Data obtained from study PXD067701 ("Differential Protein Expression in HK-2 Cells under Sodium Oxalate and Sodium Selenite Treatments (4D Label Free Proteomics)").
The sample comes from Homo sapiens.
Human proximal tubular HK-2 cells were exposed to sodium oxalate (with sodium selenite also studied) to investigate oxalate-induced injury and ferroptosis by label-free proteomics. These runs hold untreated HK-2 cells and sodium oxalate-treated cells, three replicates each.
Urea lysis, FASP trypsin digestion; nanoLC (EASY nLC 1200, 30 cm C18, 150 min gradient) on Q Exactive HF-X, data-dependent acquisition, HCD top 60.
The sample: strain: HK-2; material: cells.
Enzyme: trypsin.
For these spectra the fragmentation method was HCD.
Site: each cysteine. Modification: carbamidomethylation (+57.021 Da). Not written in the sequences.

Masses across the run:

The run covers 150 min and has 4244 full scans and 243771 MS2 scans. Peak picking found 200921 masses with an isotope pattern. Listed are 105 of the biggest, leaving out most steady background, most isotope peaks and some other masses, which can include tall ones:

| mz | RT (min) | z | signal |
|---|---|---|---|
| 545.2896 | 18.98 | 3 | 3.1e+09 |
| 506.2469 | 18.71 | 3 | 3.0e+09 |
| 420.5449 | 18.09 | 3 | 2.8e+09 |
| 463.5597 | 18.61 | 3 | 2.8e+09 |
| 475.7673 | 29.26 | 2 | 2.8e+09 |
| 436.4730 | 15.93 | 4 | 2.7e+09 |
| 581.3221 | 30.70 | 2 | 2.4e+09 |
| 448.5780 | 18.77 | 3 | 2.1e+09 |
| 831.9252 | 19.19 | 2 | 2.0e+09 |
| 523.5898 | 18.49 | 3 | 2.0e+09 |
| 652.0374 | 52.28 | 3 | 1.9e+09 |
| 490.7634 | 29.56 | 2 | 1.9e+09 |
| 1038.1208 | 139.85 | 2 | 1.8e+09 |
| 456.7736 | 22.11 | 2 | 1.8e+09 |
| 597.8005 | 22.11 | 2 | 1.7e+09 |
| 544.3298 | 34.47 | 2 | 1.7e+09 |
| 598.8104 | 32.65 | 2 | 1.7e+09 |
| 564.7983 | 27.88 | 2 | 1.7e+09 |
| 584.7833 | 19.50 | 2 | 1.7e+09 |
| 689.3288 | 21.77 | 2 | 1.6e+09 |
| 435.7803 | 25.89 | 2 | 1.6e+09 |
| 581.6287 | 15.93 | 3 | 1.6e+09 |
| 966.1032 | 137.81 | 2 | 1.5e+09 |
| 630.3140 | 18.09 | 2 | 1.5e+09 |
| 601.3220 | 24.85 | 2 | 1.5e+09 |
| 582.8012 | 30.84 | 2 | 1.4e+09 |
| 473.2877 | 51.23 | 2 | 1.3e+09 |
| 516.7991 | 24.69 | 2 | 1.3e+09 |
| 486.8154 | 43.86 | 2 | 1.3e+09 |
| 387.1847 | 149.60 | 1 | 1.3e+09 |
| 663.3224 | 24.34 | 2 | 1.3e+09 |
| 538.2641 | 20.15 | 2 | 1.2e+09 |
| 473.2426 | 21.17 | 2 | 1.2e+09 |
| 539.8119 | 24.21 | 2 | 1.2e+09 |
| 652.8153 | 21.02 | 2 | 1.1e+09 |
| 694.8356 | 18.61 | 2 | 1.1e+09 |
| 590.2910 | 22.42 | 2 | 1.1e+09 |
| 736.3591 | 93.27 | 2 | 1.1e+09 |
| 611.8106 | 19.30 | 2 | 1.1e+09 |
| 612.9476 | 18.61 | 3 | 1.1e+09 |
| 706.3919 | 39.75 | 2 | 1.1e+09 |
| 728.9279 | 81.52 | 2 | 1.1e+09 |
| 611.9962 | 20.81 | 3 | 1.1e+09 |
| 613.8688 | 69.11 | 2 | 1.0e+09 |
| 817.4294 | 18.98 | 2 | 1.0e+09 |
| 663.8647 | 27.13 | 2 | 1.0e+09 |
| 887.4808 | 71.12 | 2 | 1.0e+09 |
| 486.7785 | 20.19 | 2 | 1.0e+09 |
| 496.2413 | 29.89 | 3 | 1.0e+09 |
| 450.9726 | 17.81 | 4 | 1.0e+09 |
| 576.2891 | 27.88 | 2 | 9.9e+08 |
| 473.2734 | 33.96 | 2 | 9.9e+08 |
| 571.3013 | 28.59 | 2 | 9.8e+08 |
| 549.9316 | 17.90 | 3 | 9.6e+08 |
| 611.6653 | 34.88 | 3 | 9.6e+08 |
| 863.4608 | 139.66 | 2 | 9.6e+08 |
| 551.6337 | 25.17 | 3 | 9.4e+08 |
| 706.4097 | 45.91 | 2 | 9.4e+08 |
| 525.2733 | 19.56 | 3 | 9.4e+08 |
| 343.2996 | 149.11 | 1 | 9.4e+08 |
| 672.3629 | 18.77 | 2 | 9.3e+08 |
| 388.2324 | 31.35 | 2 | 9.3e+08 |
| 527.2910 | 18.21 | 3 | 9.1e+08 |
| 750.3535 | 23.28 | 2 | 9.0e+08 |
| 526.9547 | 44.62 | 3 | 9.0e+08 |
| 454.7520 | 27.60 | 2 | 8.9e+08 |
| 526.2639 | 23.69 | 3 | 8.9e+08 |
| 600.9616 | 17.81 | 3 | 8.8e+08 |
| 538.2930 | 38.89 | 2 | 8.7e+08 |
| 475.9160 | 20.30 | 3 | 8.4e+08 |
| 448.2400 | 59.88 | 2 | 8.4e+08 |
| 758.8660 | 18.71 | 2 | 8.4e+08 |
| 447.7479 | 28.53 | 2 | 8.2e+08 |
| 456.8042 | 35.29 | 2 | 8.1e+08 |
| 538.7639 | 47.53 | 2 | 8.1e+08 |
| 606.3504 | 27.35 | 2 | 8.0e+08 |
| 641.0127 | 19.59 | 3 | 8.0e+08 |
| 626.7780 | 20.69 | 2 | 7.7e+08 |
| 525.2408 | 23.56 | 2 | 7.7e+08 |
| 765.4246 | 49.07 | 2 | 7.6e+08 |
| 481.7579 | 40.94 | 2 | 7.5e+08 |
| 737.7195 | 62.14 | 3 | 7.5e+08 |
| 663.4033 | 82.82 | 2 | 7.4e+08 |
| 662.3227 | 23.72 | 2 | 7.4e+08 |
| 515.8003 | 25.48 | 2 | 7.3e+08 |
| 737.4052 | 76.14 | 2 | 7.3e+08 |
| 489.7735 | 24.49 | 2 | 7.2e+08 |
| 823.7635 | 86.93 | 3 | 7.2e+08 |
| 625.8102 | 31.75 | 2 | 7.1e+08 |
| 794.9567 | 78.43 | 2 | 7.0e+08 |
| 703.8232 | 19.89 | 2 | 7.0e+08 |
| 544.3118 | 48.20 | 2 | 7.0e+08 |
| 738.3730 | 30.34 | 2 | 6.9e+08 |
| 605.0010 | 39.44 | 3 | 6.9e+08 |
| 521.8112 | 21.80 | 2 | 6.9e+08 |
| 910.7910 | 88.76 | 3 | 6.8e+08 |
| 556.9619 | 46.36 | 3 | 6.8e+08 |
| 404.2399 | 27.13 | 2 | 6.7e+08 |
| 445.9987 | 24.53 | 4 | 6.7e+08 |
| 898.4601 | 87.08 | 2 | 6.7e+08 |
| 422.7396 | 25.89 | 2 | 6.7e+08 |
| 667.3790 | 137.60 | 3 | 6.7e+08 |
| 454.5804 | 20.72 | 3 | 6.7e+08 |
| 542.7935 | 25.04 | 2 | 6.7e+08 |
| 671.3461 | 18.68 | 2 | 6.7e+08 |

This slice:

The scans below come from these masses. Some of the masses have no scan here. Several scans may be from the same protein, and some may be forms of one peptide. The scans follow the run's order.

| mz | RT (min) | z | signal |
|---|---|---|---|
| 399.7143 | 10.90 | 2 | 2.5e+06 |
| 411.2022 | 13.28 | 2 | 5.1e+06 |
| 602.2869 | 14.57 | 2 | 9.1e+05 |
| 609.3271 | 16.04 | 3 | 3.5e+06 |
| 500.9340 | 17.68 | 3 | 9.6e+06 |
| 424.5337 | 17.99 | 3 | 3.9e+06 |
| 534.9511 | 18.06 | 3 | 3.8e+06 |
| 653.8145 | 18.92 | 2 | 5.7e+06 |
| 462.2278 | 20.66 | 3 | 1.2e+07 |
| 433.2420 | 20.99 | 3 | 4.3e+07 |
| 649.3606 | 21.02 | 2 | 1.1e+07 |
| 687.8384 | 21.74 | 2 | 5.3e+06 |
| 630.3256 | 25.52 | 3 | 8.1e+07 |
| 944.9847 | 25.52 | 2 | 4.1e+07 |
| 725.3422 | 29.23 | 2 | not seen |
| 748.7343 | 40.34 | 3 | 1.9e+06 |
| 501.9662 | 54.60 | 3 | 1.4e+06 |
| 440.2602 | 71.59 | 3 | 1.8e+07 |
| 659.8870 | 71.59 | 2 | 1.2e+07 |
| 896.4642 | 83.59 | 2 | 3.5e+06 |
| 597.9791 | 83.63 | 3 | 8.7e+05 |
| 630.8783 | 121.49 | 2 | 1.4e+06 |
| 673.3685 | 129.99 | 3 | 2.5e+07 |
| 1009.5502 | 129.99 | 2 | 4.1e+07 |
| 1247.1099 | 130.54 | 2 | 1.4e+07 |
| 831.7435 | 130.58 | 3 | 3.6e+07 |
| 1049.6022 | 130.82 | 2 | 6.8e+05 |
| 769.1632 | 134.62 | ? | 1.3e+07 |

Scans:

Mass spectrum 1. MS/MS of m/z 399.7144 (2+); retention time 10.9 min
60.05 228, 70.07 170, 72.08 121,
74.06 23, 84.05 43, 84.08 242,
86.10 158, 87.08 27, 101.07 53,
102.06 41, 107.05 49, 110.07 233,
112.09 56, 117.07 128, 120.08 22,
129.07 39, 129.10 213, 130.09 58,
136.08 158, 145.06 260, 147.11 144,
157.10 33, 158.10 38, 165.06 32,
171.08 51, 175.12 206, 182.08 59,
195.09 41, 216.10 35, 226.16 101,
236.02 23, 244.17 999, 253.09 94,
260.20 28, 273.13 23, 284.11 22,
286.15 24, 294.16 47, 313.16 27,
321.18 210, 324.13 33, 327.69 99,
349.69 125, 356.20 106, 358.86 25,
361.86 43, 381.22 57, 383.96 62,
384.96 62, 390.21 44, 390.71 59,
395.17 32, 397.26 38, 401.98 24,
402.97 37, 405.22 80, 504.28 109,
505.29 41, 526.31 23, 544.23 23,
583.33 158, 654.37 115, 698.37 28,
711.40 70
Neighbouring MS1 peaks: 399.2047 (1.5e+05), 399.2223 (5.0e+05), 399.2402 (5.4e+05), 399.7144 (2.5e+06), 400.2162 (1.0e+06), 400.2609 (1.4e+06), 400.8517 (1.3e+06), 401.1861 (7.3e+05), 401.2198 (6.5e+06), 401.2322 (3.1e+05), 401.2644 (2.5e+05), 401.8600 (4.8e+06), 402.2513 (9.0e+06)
Top candidate: SGAGEHLK
Confidence: almost certain
Competing matches: none found
Peak annotations:
a_1 60.05
Imm-E-H2O 84.05
Imm-K-NH3 84.08
Imm-L/I 86.10
Imm-E 102.06
Imm-H 110.07
a_2 117.07
y_1-H2O 129.10
y_1-NH3 130.09
b_2 145.06
y_1 147.11
b_3 216.10
y_2 260.20
int. GEH 324.13
y_6^2+ 327.69
y_7^2+ 356.20
precursor-H2O^2+ 390.71
int. AGEH 395.17
y_3 397.26
y_4 526.31
y_5 583.33
y_6 654.37
y_7 711.40

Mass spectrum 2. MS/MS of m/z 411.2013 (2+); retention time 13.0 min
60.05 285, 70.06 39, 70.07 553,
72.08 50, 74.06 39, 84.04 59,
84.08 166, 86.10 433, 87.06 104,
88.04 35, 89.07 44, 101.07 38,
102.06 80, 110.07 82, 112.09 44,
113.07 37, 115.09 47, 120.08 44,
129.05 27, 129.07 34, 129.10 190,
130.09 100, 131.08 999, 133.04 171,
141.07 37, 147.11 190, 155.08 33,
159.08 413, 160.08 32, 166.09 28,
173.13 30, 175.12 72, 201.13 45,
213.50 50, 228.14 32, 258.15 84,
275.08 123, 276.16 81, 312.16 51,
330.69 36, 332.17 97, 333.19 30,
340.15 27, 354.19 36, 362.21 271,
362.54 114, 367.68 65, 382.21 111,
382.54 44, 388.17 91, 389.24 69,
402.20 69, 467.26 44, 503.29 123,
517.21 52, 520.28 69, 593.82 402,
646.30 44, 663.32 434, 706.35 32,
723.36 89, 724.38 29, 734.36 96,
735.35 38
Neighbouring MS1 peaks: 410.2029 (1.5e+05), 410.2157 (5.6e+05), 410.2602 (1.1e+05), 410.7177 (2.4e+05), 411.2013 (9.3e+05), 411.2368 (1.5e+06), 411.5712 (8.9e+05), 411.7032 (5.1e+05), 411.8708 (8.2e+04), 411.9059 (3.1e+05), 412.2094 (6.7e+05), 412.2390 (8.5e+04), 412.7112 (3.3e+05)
Top candidate: SACNLEK
Confidence: almost certain
Competing matches: none found
Peak annotations:
a_1 60.05
Imm-E-H2O 84.04
Imm-K-NH3 84.08
Imm-L/I 86.10
Imm-N 87.06
Imm-E 102.06
y_1-H2O 129.10
y_1-NH3 130.09
a_2 131.08
Imm-C(cam) 133.04
b_2-H2O 141.07
y_1 147.11
b_2 159.08
b_2 iso1 160.08
int. NL 228.14
y_2-H2O 258.15
int. CN 275.08
y_2 276.16
y_5^2+ 332.17
y_6^2+ 367.68
int. CNL 388.17
y_3 389.24
y_4 503.29
int. CNLE 517.21
y_5 663.32
y_6 734.36

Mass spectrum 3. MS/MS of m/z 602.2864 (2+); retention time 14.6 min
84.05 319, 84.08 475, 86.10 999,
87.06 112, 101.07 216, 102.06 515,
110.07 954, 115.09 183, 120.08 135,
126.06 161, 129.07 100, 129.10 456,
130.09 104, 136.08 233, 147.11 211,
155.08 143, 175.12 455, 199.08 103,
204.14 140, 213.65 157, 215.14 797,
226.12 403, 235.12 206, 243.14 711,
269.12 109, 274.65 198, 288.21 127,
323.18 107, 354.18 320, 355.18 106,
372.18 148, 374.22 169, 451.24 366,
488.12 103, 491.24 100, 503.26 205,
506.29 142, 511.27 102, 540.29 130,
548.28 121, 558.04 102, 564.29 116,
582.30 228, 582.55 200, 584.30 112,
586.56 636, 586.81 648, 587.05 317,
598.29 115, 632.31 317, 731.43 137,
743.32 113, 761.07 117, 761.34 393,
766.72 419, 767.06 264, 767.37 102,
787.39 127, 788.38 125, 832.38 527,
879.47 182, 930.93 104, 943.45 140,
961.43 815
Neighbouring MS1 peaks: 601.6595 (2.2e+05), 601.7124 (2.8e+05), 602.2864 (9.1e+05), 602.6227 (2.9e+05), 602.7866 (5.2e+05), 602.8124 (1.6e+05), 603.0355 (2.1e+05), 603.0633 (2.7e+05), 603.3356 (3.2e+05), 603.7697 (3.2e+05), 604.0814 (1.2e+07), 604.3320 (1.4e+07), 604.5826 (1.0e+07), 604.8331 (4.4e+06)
Top candidate: LEEAEEEAQR
Confidence: almost certain
Competing matches: none found
Peak annotations:
Imm-E-H2O 84.05
Imm-L/I 86.10
Imm-Q 101.07
Imm-E 102.06
y_1 175.12
a_2 215.14
b_2 243.14
b_3 372.18
y_3 374.22
y_4 503.26
y_5 632.31
y_6 761.34
y_8 961.43

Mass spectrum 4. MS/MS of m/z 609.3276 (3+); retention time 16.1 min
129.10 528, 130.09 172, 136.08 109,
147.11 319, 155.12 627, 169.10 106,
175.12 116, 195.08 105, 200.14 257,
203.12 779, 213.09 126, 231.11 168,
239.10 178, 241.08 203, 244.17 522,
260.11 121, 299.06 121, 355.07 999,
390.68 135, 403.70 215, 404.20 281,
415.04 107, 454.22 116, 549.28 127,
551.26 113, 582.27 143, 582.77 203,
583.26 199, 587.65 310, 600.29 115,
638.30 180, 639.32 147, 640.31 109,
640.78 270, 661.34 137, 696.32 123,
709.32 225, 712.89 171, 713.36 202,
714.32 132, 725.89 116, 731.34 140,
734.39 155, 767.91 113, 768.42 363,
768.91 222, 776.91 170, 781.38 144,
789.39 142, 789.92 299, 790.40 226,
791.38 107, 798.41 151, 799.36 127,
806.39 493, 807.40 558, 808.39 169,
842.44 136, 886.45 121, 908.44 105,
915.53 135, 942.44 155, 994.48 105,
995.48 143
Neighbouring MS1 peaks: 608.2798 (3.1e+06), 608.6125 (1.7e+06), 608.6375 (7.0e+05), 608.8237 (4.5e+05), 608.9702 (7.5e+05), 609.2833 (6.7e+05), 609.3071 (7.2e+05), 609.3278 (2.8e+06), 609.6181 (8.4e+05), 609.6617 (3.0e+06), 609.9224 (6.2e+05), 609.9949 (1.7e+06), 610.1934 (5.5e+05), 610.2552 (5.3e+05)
Top candidate: VMQEQGTHPKFQK[Carbamyl]PK
Confidence: less likely
Competing matches: VMQEQGTHPK[Carbamyl]FQKPK (less likely)
Too few site-determining ions to place the modification firmly.
Peak annotations under the best match:
y_1-NH3 130.09
y_1 147.11
a_2 203.12
b_2 231.11
y_2 244.17
y_11-NH3^2+ 661.34
y_12-NH3^2+ 725.89
y_12^2+ 734.39
y_13-NH3^2+ 789.92
y_13^2+ 798.41
y_7 915.53

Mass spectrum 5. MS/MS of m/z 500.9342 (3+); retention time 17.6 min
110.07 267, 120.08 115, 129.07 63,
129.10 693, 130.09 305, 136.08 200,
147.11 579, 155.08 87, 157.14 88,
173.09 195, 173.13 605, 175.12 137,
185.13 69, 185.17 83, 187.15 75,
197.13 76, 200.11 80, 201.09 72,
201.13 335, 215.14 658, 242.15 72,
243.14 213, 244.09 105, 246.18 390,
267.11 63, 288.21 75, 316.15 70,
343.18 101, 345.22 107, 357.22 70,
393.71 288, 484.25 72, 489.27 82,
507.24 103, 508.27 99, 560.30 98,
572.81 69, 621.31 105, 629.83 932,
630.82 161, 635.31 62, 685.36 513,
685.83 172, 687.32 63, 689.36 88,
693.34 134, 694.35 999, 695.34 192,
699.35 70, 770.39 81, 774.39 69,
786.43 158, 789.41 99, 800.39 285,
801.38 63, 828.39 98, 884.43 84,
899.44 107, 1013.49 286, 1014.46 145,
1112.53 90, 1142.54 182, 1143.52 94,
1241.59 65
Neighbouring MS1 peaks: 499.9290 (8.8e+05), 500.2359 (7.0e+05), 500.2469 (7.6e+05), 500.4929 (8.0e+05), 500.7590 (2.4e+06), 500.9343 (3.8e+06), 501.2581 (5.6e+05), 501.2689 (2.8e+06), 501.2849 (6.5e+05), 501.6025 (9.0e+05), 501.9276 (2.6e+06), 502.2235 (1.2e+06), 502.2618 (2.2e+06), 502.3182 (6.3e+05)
Top candidate: LENERGELANEVK
Confidence: almost certain
Competing matches: none found
Peak annotations:
y_1-H2O 129.10
y_1-NH3 130.09
y_1 147.11
int. LA-CO 157.14
int. LA 185.13
a_2 215.14
b_2 243.14
int. EN 244.09
y_2 246.18
y_3-H2O 357.22
y_4 489.27
y_10^2+ 572.81
y_11-NH3^2+ 621.31
y_11^2+ 629.83
y_12-H2O^2+ 685.36
y_12-NH3^2+ 685.83
y_12^2+ 694.35
b_6 699.35
a_7 800.39
b_7 828.39

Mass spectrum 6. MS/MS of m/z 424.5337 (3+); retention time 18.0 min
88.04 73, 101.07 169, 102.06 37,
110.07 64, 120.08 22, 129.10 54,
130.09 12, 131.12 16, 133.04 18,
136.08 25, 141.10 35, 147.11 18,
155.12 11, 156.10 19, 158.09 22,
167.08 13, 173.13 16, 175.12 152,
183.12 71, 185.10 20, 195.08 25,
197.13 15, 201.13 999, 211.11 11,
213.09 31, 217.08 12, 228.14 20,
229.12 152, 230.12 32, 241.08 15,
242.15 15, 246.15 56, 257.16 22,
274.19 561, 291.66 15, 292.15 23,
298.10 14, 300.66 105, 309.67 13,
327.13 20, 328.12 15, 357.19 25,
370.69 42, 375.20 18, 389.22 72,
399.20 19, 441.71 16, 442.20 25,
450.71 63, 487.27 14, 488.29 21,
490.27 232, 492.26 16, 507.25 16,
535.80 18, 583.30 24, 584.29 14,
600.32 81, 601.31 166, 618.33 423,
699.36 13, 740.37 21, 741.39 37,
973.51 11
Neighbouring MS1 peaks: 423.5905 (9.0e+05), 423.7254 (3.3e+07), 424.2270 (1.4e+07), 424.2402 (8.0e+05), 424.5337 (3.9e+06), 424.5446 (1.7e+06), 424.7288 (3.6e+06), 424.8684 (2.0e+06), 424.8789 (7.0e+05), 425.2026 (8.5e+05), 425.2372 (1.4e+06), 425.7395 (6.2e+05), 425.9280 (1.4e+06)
Top candidate: EEICHDLEAR
Confidence: highly likely
Competing matches: none found
Peak annotations:
Imm-D 88.04
a_1 102.06
Imm-H 110.07
Imm-C(cam) 133.04
y_1-NH3 158.09
y_1 175.12
b_2-H2O 241.08
y_2 246.15
y_3-H2O 357.19
y_6^2+ 370.69
y_3 375.20
y_7-H2O^2+ 441.71
y_7-NH3^2+ 442.20
y_7^2+ 450.71
y_4 488.29
y_8^2+ 507.25
y_6 740.37

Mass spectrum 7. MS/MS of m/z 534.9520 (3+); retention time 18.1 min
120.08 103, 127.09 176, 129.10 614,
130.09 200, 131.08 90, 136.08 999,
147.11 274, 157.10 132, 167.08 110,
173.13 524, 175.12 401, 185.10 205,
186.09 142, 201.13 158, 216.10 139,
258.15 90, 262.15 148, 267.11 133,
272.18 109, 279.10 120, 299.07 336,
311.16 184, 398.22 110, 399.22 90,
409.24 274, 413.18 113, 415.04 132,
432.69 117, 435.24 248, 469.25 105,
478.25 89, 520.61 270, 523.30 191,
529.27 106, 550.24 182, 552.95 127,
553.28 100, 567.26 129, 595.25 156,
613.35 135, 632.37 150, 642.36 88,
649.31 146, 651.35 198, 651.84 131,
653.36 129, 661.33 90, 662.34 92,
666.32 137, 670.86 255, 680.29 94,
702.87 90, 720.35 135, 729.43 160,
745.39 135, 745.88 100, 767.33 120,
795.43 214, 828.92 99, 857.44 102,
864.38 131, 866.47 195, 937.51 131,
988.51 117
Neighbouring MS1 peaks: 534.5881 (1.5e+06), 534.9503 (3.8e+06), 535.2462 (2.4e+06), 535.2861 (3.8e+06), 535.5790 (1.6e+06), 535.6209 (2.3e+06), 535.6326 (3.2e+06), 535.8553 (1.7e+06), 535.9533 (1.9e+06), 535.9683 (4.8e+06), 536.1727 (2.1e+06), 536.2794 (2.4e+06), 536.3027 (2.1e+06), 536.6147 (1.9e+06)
Top candidate: HEEK[Carbamyl]VAAYDKLEK
Confidence: highly likely
Competing matches: none found
Peak annotations:
y_1-H2O 129.10
y_1-NH3 130.09
Imm-Y 136.08
y_1 147.11
y_2-H2O 258.15
b_2 267.11
y_6^2+ 398.22
y_8^2+ 469.25
precursor-NH3^3+ 529.27
b_4-NH3 550.24
b_4 567.26
y_5 632.37
b_5-NH3 649.31
b_5 666.32
b_12-NH3^2+ 720.35
y_6 795.43
y_7 866.47
y_8 937.51

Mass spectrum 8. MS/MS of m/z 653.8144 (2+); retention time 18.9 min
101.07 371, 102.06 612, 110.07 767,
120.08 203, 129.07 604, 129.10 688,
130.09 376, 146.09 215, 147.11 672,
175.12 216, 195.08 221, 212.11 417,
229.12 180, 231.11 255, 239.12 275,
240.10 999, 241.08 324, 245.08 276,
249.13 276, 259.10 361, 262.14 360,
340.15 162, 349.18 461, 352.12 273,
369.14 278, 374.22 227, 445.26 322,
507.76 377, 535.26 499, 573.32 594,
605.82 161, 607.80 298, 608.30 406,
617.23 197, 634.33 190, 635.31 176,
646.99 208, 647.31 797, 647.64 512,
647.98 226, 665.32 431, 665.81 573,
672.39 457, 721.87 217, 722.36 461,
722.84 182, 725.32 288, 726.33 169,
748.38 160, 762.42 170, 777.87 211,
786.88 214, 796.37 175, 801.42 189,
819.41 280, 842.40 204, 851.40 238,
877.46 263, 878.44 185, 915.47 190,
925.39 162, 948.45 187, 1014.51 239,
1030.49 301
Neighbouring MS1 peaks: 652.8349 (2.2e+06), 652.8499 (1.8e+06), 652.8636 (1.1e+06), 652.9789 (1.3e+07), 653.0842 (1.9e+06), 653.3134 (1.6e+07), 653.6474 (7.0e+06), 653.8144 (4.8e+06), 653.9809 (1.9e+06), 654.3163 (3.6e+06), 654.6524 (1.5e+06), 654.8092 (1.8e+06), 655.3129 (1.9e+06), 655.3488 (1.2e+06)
Top candidate: EFDNEVQAGAAR
Confidence: almost certain
Competing matches: none found
Peak annotations:
Imm-Q 101.07
a_1 102.06
Imm-F 120.08
y_1 175.12
a_2 249.13
y_4 374.22
y_5 445.26
y_6 573.32
b_5-H2O 617.23
y_7 672.39
y_8 801.42
y_9 915.47
y_10 1030.49

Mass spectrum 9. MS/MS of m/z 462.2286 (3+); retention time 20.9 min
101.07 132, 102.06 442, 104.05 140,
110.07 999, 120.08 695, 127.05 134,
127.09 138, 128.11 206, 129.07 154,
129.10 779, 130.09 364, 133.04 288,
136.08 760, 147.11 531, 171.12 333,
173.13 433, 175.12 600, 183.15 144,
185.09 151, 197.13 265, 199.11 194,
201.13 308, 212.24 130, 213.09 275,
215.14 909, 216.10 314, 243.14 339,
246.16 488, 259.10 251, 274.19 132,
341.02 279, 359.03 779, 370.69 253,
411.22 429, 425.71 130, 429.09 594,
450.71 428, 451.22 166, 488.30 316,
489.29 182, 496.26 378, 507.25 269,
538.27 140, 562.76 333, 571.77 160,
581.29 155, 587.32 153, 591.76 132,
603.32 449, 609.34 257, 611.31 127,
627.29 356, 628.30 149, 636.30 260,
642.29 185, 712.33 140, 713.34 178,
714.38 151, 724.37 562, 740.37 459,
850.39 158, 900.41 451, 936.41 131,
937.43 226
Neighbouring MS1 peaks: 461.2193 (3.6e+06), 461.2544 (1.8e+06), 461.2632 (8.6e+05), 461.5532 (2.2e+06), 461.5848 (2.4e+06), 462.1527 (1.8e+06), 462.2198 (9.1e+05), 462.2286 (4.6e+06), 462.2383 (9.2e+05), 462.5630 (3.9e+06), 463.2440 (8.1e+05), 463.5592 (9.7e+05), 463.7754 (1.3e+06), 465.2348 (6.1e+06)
Compared with scan 6, the neutral mass is about 113.08 Da heavier. Shared peaks include that scan's y_1, y_2, y_6, y_6^2+, y_7^2+ and y_8^2+.
Top candidate: LEEICHDLEAR
Confidence: almost certain
Competing matches: none found
Peak annotations:
Imm-E 102.06
Imm-H 110.07
Imm-C(cam) 133.04
y_1 175.12
a_2 215.14
b_2 243.14
y_2 246.16
y_6^2+ 370.69
y_7^2+ 450.71
y_8^2+ 507.25
y_9-H2O^2+ 562.76
y_9^2+ 571.77
y_5 603.32
b_5-H2O 627.29
y_10^2+ 636.30
y_6 740.37
y_7 900.41

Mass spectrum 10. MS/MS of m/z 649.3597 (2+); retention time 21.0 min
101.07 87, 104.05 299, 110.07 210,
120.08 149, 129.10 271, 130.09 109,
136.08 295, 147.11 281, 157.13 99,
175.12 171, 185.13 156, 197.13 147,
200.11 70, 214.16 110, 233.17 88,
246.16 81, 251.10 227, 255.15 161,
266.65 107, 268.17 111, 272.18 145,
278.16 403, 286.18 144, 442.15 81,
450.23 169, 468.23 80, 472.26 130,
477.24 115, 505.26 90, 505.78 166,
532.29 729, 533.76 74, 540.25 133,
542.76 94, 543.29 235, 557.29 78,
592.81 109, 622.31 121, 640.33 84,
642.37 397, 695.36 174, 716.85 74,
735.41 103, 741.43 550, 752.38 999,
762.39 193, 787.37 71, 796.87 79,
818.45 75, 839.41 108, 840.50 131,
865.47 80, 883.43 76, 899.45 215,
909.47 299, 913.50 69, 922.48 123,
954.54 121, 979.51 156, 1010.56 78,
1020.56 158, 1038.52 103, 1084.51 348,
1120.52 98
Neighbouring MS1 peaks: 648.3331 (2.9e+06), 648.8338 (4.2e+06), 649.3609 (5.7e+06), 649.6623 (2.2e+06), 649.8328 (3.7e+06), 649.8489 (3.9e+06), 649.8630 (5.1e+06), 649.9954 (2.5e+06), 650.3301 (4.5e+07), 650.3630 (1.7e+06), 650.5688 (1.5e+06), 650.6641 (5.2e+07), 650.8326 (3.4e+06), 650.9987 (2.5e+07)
Top candidate: IATLHAQVADMK
Confidence: almost certain
Competing matches: none found
Peak annotations:
Imm-Q 101.07
Imm-M 104.05
Imm-H 110.07
y_1-H2O 129.10
y_1-NH3 130.09
y_1 147.11
a_2 157.13
b_2 185.13
b_3-H2O 268.17
y_2 278.16
b_3 286.18
y_8^2+ 450.23
y_10^2+ 557.29
y_11^2+ 592.81
y_7 762.39
y_8 899.45
b_10 1020.56

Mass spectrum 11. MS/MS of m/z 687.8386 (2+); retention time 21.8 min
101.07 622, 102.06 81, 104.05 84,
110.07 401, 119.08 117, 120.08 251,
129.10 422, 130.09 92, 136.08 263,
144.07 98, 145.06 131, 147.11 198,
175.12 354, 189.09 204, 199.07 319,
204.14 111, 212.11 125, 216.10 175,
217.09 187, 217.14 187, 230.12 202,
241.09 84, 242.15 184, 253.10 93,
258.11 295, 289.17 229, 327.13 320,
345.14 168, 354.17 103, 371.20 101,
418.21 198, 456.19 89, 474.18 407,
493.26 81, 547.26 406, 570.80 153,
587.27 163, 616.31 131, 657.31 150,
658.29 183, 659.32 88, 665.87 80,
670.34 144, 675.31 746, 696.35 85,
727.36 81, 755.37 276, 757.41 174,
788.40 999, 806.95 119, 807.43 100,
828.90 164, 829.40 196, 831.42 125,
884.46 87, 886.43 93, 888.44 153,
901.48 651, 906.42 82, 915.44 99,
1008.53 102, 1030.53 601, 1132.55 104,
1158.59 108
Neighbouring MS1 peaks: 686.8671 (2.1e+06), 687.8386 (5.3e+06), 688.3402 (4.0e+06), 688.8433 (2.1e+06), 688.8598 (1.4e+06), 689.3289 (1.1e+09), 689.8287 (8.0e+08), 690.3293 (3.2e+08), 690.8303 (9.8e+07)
Top candidate: DTQELLQEENR
Confidence: almost certain
Competing matches: none found
Peak annotations:
Imm-Q 101.07
Imm-E 102.06
y_1 175.12
a_2 189.09
b_2-H2O 199.07
b_2 217.09
int. TQ 230.12
int. LQ 242.15
int. QE 258.11
y_2 289.17
b_3-H2O 327.13
b_3 345.14
y_3 418.21
y_4 547.26
y_9-H2O^2+ 570.80
b_5 587.27
y_5-H2O 657.31
y_5-NH3 658.29
y_5 675.31
y_6 788.40
y_7-NH3 884.46
y_7 901.48
y_8 1030.53
y_9 1158.59

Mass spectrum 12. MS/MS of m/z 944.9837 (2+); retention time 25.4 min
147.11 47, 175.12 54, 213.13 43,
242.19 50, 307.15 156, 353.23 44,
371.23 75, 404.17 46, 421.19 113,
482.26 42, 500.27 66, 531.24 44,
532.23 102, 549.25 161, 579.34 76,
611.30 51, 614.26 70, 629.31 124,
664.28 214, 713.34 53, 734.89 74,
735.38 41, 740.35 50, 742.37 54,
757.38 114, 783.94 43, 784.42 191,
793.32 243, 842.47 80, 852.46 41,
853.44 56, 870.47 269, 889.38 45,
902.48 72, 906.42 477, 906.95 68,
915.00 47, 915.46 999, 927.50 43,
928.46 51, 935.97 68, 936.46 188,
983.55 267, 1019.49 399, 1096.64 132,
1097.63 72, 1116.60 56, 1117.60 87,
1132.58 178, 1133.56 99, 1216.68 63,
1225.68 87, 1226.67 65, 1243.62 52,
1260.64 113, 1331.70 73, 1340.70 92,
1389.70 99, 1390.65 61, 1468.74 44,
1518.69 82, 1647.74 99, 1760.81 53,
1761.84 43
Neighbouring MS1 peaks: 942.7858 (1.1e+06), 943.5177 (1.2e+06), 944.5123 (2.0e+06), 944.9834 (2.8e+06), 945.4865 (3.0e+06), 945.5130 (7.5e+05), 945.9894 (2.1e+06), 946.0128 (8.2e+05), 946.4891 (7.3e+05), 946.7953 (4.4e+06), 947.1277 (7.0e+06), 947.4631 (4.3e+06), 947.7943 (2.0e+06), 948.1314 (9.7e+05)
Top candidate: KLEEEQIILEDQNCK
Confidence: almost certain
Competing matches: none found
Peak annotations:
y_1 147.11
b_2 242.19
y_2 307.15
b_3 371.23
y_3-NH3 404.17
y_3 421.19
b_4-H2O 482.26
y_4-H2O 531.24
y_4-NH3 532.23
y_4 549.25
b_5-H2O 611.30
y_5 664.28
b_12^2+ 734.89
b_6-NH3 740.35
b_6 757.38
y_6 793.32
a_7 842.47
b_7-H2O 852.46
b_7-NH3 853.44
b_7 870.47
y_7-NH3 889.38
y_7 906.42
precursor-H2O^2+ 935.97
precursor-NH3^2+ 936.46
b_8 983.55
y_8 1019.49
b_9 1096.64
y_9 1132.58
b_10 1225.68
y_10-NH3 1243.62
y_10 1260.64
b_11 1340.70
y_11 1389.70

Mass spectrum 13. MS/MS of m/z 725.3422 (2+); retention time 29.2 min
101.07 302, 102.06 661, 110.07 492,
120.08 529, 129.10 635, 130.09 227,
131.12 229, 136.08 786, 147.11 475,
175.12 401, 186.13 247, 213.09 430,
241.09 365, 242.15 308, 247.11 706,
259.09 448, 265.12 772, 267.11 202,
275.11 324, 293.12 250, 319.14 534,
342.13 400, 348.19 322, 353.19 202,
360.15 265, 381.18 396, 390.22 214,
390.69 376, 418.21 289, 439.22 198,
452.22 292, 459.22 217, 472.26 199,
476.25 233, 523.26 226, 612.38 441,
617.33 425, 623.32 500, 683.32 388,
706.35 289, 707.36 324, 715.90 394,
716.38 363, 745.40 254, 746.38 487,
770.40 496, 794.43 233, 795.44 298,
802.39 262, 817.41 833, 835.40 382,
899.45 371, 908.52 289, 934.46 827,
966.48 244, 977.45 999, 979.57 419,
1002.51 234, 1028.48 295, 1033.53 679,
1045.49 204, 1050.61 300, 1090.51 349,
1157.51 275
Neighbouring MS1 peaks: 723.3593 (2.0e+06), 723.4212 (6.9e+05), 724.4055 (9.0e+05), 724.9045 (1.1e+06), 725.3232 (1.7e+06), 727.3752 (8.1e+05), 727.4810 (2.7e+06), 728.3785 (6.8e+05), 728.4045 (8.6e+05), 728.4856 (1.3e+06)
Top candidate: ETELCAEAEELR
Confidence: almost certain
Competing matches: none found
Peak annotations:
a_1 102.06
y_1 175.12
b_2-H2O 213.09
b_3-H2O 342.13
b_3 360.15
y_5 617.33
y_6 746.38
y_7 817.41
y_8 977.45
y_9 1090.51

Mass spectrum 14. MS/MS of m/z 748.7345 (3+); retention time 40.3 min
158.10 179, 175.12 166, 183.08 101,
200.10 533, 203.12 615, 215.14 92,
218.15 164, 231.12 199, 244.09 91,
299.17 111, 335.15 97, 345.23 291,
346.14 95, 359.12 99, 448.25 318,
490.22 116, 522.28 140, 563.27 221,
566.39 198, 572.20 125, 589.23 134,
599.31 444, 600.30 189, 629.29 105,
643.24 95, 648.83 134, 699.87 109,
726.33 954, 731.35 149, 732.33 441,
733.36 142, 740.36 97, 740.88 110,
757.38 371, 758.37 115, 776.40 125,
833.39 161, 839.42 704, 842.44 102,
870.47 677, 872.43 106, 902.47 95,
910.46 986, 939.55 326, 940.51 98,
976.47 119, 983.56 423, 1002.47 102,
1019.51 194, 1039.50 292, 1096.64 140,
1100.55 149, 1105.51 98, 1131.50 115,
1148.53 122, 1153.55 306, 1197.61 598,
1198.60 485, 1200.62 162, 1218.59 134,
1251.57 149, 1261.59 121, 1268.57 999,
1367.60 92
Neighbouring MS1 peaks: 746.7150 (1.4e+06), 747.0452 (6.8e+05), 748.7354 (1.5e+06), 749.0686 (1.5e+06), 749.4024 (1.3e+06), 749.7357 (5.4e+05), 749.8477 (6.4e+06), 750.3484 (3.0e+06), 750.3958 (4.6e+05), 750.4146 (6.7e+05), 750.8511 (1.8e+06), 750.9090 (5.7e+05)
Top candidate: KLEEEQIILEDQNCK[Carbamyl]LAK
Confidence: less likely
Competing matches: KLEEEQIILEDQNCKLAK[Carbamyl] (less likely)
Too few site-determining ions to place the modification firmly.
Peak annotations under the best match:
y_2 218.15
b_6-NH3 740.36
b_6 757.38
y_6 776.40
b_7 870.47
b_8 983.56
y_8-NH3 1002.47
y_8 1019.51
b_9 1096.64
y_9-NH3 1131.50

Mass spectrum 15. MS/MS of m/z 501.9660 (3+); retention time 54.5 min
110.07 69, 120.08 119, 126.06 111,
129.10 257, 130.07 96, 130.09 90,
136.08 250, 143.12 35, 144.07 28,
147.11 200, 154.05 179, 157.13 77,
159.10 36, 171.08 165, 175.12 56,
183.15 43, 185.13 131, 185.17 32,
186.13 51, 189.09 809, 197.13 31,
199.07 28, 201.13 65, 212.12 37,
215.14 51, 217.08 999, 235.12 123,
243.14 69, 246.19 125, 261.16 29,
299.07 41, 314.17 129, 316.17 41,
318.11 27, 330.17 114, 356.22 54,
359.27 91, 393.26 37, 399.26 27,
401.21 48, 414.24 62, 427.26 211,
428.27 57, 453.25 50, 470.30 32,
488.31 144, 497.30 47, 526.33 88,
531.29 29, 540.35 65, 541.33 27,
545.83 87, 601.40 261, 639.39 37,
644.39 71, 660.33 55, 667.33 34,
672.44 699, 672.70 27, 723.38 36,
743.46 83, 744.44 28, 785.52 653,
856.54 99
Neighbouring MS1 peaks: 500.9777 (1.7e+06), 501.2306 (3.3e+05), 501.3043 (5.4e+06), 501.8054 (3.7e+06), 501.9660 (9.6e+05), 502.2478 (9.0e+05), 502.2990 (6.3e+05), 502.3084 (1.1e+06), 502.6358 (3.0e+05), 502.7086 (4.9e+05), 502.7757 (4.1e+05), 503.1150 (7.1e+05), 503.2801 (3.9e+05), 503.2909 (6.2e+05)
Top candidate: GKLDPHLVLDQLR
Confidence: more likely than not
Competing matches: none found
Peak annotations:
Imm-H 110.07
y_1 175.12
b_2 186.13
y_5-NH3^2+ 314.17
b_6-NH3^2+ 316.17
b_4 414.24
y_8^2+ 497.30
y_4 531.29
y_9^2+ 545.83
y_5 644.39
y_6 743.46
y_7 856.54

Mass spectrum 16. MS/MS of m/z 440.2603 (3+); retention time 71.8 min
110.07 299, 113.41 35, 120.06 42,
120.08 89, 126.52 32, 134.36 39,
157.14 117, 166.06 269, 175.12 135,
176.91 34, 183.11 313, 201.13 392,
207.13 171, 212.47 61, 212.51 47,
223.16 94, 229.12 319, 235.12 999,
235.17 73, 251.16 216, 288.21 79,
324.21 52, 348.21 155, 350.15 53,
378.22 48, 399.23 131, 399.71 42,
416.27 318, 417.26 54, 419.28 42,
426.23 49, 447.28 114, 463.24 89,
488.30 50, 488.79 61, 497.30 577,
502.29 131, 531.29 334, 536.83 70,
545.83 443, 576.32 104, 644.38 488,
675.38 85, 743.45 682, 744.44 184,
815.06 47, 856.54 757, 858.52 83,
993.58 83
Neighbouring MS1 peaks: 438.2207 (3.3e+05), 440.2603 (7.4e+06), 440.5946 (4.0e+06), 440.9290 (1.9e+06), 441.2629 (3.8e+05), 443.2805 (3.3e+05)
Top candidate: LDPHLVLDQLR
Confidence: almost certain
Competing matches: none found
Peak annotations:
Imm-H 110.07
y_1 175.12
a_2 201.13
int. PH-CO 207.13
int. HL-CO 223.16
b_2 229.12
int. PH 235.12
int. HL 251.16
y_2 288.21
int. PHL 348.21
y_3 416.27
int. PHLV 447.28
b_4 463.24
y_8-H2O^2+ 488.30
y_8-NH3^2+ 488.79
y_8^2+ 497.30
y_4 531.29
y_9-H2O^2+ 536.83
y_9^2+ 545.83
b_5 576.32
y_5 644.38
b_6 675.38
y_6 743.45
y_7 856.54

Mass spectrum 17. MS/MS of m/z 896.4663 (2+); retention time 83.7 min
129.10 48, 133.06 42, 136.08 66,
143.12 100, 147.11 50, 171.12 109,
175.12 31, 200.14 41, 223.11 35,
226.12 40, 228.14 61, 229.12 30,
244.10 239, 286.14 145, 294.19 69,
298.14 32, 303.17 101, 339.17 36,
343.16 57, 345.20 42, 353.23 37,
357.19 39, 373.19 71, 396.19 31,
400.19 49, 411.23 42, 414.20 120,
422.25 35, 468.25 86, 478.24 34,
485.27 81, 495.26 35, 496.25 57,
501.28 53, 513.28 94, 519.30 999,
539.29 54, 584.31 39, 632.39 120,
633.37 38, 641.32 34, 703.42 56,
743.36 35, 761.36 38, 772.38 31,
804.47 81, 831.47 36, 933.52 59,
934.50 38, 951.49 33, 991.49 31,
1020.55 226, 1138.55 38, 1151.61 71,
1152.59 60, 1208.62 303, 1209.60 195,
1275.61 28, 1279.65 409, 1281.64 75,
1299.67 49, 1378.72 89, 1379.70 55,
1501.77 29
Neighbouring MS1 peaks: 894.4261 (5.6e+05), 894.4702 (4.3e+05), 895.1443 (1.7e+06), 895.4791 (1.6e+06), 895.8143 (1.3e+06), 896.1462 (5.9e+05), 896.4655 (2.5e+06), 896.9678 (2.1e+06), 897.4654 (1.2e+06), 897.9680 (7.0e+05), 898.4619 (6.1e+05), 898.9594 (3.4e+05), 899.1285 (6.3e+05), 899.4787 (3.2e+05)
Top candidate: GLDQVAGMSETALPGAFK
Confidence: almost certain
Competing matches: none found
Peak annotations:
y_1-H2O 129.10
a_2 143.12
y_1 147.11
b_2 171.12
int. QV-CO 200.14
int. PGA 226.12
int. QV 228.14
int. LD 229.12
int. DQ 244.10
b_3 286.14
y_2 294.19
int. PGAF 373.19
b_4-H2O 396.19
b_4 414.20
y_4 422.25
b_5-H2O 495.26
b_5-NH3 496.25
b_5 513.28
y_5 519.30
b_6 584.31
y_6 632.39
y_7 703.42
b_8 772.38
y_8 804.47
y_9 933.52
y_10 1020.55
y_11 1151.61
y_12 1208.62
y_13 1279.65
y_14 1378.72

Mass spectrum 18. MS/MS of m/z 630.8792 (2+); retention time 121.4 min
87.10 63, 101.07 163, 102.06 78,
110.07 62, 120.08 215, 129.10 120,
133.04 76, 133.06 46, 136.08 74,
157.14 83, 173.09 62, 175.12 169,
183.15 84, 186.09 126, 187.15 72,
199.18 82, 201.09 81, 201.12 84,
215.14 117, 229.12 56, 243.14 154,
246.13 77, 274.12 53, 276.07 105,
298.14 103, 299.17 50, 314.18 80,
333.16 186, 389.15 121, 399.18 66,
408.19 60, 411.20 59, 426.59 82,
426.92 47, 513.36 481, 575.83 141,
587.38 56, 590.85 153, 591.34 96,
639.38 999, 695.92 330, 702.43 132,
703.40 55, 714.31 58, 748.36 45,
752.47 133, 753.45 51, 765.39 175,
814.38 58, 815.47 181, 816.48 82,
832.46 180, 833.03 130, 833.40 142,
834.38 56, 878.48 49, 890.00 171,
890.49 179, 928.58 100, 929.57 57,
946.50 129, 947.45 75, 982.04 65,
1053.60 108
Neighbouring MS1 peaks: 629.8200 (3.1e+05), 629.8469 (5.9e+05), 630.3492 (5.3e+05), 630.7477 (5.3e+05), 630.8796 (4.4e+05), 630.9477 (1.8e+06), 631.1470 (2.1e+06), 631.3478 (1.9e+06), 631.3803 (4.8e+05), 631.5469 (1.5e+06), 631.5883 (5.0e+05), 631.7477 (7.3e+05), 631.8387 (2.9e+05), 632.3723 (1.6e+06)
Top candidate: FGQILDILVSR
Confidence: about even
Competing matches: none found
Peak annotations:
Imm-Q 101.07
Imm-F 120.08
y_1 175.12
b_3 333.16
y_5 587.38
y_6 702.43
y_8 928.58

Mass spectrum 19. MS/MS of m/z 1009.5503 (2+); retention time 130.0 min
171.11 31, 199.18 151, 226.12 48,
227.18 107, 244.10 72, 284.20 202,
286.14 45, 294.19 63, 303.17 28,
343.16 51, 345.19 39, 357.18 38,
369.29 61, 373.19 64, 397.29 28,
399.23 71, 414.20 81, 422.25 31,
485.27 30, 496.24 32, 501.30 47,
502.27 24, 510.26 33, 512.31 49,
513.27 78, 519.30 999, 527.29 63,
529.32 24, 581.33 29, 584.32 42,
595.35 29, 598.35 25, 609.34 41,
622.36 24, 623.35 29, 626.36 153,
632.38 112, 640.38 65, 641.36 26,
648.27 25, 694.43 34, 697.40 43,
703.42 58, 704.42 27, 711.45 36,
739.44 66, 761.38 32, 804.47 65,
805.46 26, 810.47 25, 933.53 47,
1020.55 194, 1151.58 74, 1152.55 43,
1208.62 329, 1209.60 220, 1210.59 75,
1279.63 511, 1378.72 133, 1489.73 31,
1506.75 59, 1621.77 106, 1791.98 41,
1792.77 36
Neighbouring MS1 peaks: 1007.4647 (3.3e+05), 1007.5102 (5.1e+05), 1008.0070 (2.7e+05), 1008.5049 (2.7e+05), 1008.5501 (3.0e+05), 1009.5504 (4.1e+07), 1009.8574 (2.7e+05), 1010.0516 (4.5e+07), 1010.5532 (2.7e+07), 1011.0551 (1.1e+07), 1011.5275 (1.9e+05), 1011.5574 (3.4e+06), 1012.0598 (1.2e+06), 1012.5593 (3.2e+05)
Compared with scan 17, the neutral mass is about 226.17 Da heavier. Recurring here: scan 17's y_6, y_7, y_8, y_9, y_10, y_12, y_13 and y_14. Moved by the same mass: that scan's b_2 to 397.29 (b_4 here), b_3 to 512.31 (b_5 here), b_4 to 640.38 (b_6 here), b_5 to 739.44 (b_7 here), b_6 to 810.47 (b_8 here).
Top candidate: IIGLDQVAGMSETALPGAFK
Confidence: almost certain
Competing matches: none found
Peak annotations:
int. IG 171.11
a_2 199.18
int. PGA 226.12
b_2 227.18
int. DQ 244.10
b_3 284.20
int. GLD 286.14
y_2 294.19
int. DQV 343.16
int. LDQ 357.18
a_4 369.29
int. PGAF 373.19
b_4 397.29
int. IGLD 399.23
int. GLDQ 414.20
y_4 422.25
y_5-NH3 502.27
b_5 512.31
y_5 519.30
b_6-H2O 622.36
b_6-NH3 623.35
y_6 632.38
b_6 640.38
y_7 703.42
a_7 711.45
b_7 739.44
y_8 804.47
b_8 810.47
y_9 933.53
y_10 1020.55
y_11 1151.58
y_12 1208.62
y_13 1279.63
y_14 1378.72
y_15-NH3 1489.73
y_15 1506.75
y_16 1621.77

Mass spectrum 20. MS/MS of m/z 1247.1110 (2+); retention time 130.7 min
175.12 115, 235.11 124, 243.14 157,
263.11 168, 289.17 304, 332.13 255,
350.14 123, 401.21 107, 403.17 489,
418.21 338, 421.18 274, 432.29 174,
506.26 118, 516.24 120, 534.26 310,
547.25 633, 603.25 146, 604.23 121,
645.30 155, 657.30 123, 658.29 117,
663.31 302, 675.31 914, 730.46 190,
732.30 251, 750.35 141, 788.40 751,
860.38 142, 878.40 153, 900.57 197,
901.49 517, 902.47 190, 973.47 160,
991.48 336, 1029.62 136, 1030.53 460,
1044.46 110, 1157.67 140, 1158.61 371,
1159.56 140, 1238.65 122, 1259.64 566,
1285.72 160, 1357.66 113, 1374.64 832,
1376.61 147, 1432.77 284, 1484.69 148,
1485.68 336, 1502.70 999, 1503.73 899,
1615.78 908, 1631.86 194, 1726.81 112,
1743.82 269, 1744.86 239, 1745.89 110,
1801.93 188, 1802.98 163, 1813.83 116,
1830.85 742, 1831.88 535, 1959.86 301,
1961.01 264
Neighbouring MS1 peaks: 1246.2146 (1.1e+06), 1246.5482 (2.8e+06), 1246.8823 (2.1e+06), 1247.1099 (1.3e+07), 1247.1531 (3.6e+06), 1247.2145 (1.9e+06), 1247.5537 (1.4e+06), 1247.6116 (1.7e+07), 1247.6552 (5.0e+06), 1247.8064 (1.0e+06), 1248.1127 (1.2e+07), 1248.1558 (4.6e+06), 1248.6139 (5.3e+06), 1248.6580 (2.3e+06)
Compared with scan 11, the neutral mass is about 1118.54 Da heavier. Shared peaks include that scan's y_1, y_2, y_3, y_4, y_5, y_6, y_7 and y_8.
Top candidate: DFSALESQLQDTQELLQEENR
Confidence: almost certain
Competing matches: none found
Peak annotations:
y_1 175.12
a_2 235.11
int. LE 243.14
b_2 263.11
y_2 289.17
b_3-H2O 332.13
b_3 350.14
int. SALE 401.21
b_4-H2O 403.17
y_3 418.21
b_4 421.18
a_5 506.26
b_5-H2O 516.24
b_5 534.26
y_4 547.25
b_6-H2O 645.30
y_5-H2O 657.30
y_5-NH3 658.29
b_6 663.31
y_5 675.31
b_7 750.35
y_6 788.40
b_8-H2O 860.38
b_8 878.40
y_7 901.49
b_9-H2O 973.47
b_9 991.48
y_8 1030.53
y_10 1259.64
y_11 1374.64
y_12-H2O 1484.69
y_12-NH3 1485.68

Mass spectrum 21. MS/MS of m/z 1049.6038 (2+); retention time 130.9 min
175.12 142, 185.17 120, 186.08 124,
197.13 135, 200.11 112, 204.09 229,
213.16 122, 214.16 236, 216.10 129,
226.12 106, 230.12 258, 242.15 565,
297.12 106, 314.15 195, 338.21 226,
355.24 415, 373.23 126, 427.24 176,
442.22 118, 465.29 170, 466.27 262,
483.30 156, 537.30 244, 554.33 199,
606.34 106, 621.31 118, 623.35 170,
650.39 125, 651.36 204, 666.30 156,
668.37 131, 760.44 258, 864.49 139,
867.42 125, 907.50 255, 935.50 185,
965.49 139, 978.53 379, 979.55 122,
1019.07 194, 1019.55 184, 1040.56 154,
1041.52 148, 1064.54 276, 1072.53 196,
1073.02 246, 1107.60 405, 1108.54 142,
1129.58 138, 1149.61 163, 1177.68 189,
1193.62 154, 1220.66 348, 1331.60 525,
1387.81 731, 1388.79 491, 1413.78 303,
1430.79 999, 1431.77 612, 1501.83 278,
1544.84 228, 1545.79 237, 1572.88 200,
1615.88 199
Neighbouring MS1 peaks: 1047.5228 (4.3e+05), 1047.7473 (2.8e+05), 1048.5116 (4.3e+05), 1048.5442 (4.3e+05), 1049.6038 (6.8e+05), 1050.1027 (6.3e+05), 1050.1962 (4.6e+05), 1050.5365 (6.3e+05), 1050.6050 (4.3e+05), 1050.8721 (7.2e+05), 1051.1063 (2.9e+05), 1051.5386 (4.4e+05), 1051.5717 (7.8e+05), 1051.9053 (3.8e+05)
Top candidate: QLLQANPILEAFGNAKTVK[Carbamyl]
Confidence: more likely than not
Competing matches: QLLQANPILEAFGNAK[Carbamyl]TVK (less likely)
Too few site-determining ions to place the modification firmly.
Peak annotations under the best match:
a_2 214.16
b_2 242.15
int. QAN 314.15
b_3-NH3 338.21
b_3 355.24
b_4-H2O 465.29
b_4-NH3 466.27
b_4 483.30
b_5-NH3 537.30
b_5 554.33
b_6-NH3 651.36
b_6 668.37
y_7 760.44
y_8 907.50
y_9 978.53
precursor-H2O^2+ 1040.56
y_11 1220.66
y_13-NH3 1413.78
y_13 1430.79
y_14 1544.84
y_15 1615.88

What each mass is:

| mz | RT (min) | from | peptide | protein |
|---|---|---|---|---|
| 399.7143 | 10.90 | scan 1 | SGAGEHLK | MYH9 (or a close relative) |
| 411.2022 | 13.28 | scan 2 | SACNLEK | MYH9 |
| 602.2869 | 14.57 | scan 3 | LEEAEEEAQR | MYH9 |
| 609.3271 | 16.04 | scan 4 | VMQEQGTHPKFQK[Carbamyl]PK (only a guess) | MYH9, if the peptide is right |
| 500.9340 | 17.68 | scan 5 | LENERGELANEVK | MYH9 |
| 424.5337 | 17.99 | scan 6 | EEICHDLEAR | MYH9 |
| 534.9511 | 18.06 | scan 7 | HEEK[Carbamyl]VAAYDKLEK | MYH9 |
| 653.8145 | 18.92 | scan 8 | EFDNEVQAGAAR | SNRPA |
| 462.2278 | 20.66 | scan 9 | LEEICHDLEAR | MYH9 |
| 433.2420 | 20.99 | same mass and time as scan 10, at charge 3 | IATLHAQVADMK | MYH9 |
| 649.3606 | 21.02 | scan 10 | IATLHAQVADMK | MYH9 |
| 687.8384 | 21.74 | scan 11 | DTQELLQEENR | MYH9 |
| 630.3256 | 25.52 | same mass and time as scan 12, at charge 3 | KLEEEQIILEDQNCK | MYH9 |
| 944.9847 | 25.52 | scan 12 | KLEEEQIILEDQNCK | MYH9 |
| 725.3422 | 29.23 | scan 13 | ETELCAEAEELR | MYH9 |
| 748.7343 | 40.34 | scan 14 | KLEEEQIILEDQNCK[Carbamyl]LAK (only a guess) | MYH9, if the peptide is right |
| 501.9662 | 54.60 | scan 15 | GKLDPHLVLDQLR (uncertain) | MYH9 (or a close relative), if the peptide is right |
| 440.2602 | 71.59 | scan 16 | LDPHLVLDQLR | MYH9 (or a close relative) |
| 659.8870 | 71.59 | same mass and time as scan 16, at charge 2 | LDPHLVLDQLR | MYH9 (or a close relative) |
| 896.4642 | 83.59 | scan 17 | GLDQVAGMSETALPGAFK | MYH9 |
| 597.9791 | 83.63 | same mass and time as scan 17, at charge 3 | GLDQVAGMSETALPGAFK | MYH9 |
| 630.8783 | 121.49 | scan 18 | FGQILDILVSR (uncertain) | SNRPA, if the peptide is right |
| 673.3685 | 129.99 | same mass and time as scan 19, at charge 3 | IIGLDQVAGMSETALPGAFK | MYH9 |
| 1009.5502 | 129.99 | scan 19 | IIGLDQVAGMSETALPGAFK | MYH9 |
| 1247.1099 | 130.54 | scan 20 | DFSALESQLQDTQELLQEENR | MYH9 |
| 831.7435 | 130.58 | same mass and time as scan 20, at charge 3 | DFSALESQLQDTQELLQEENR | MYH9 |
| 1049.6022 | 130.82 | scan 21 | QLLQANPILEAFGNAKTVK[Carbamyl] (site uncertain) | MYH9 (or a close relative) |
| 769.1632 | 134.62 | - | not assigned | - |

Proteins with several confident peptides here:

- Scans 1, 2, 3, 5, 6, 7, 9, 10, 11, 12, 13, 16, 17, 19, 20 and 21: 16 peptides of Myosin-9 (MYH9, P35579). These scans cover residues 210-228, 282-289, 618-637, 683-693, 892-903, 913-923, 975-989, 1222-1234, 1302-1322, 1359-1370, 1401-1413, 1435-1441 and 1879-1888 of its 1960 residues. 3 of the peptides could also come from a close relative. Scans 4, 14 and 15 may belong here too.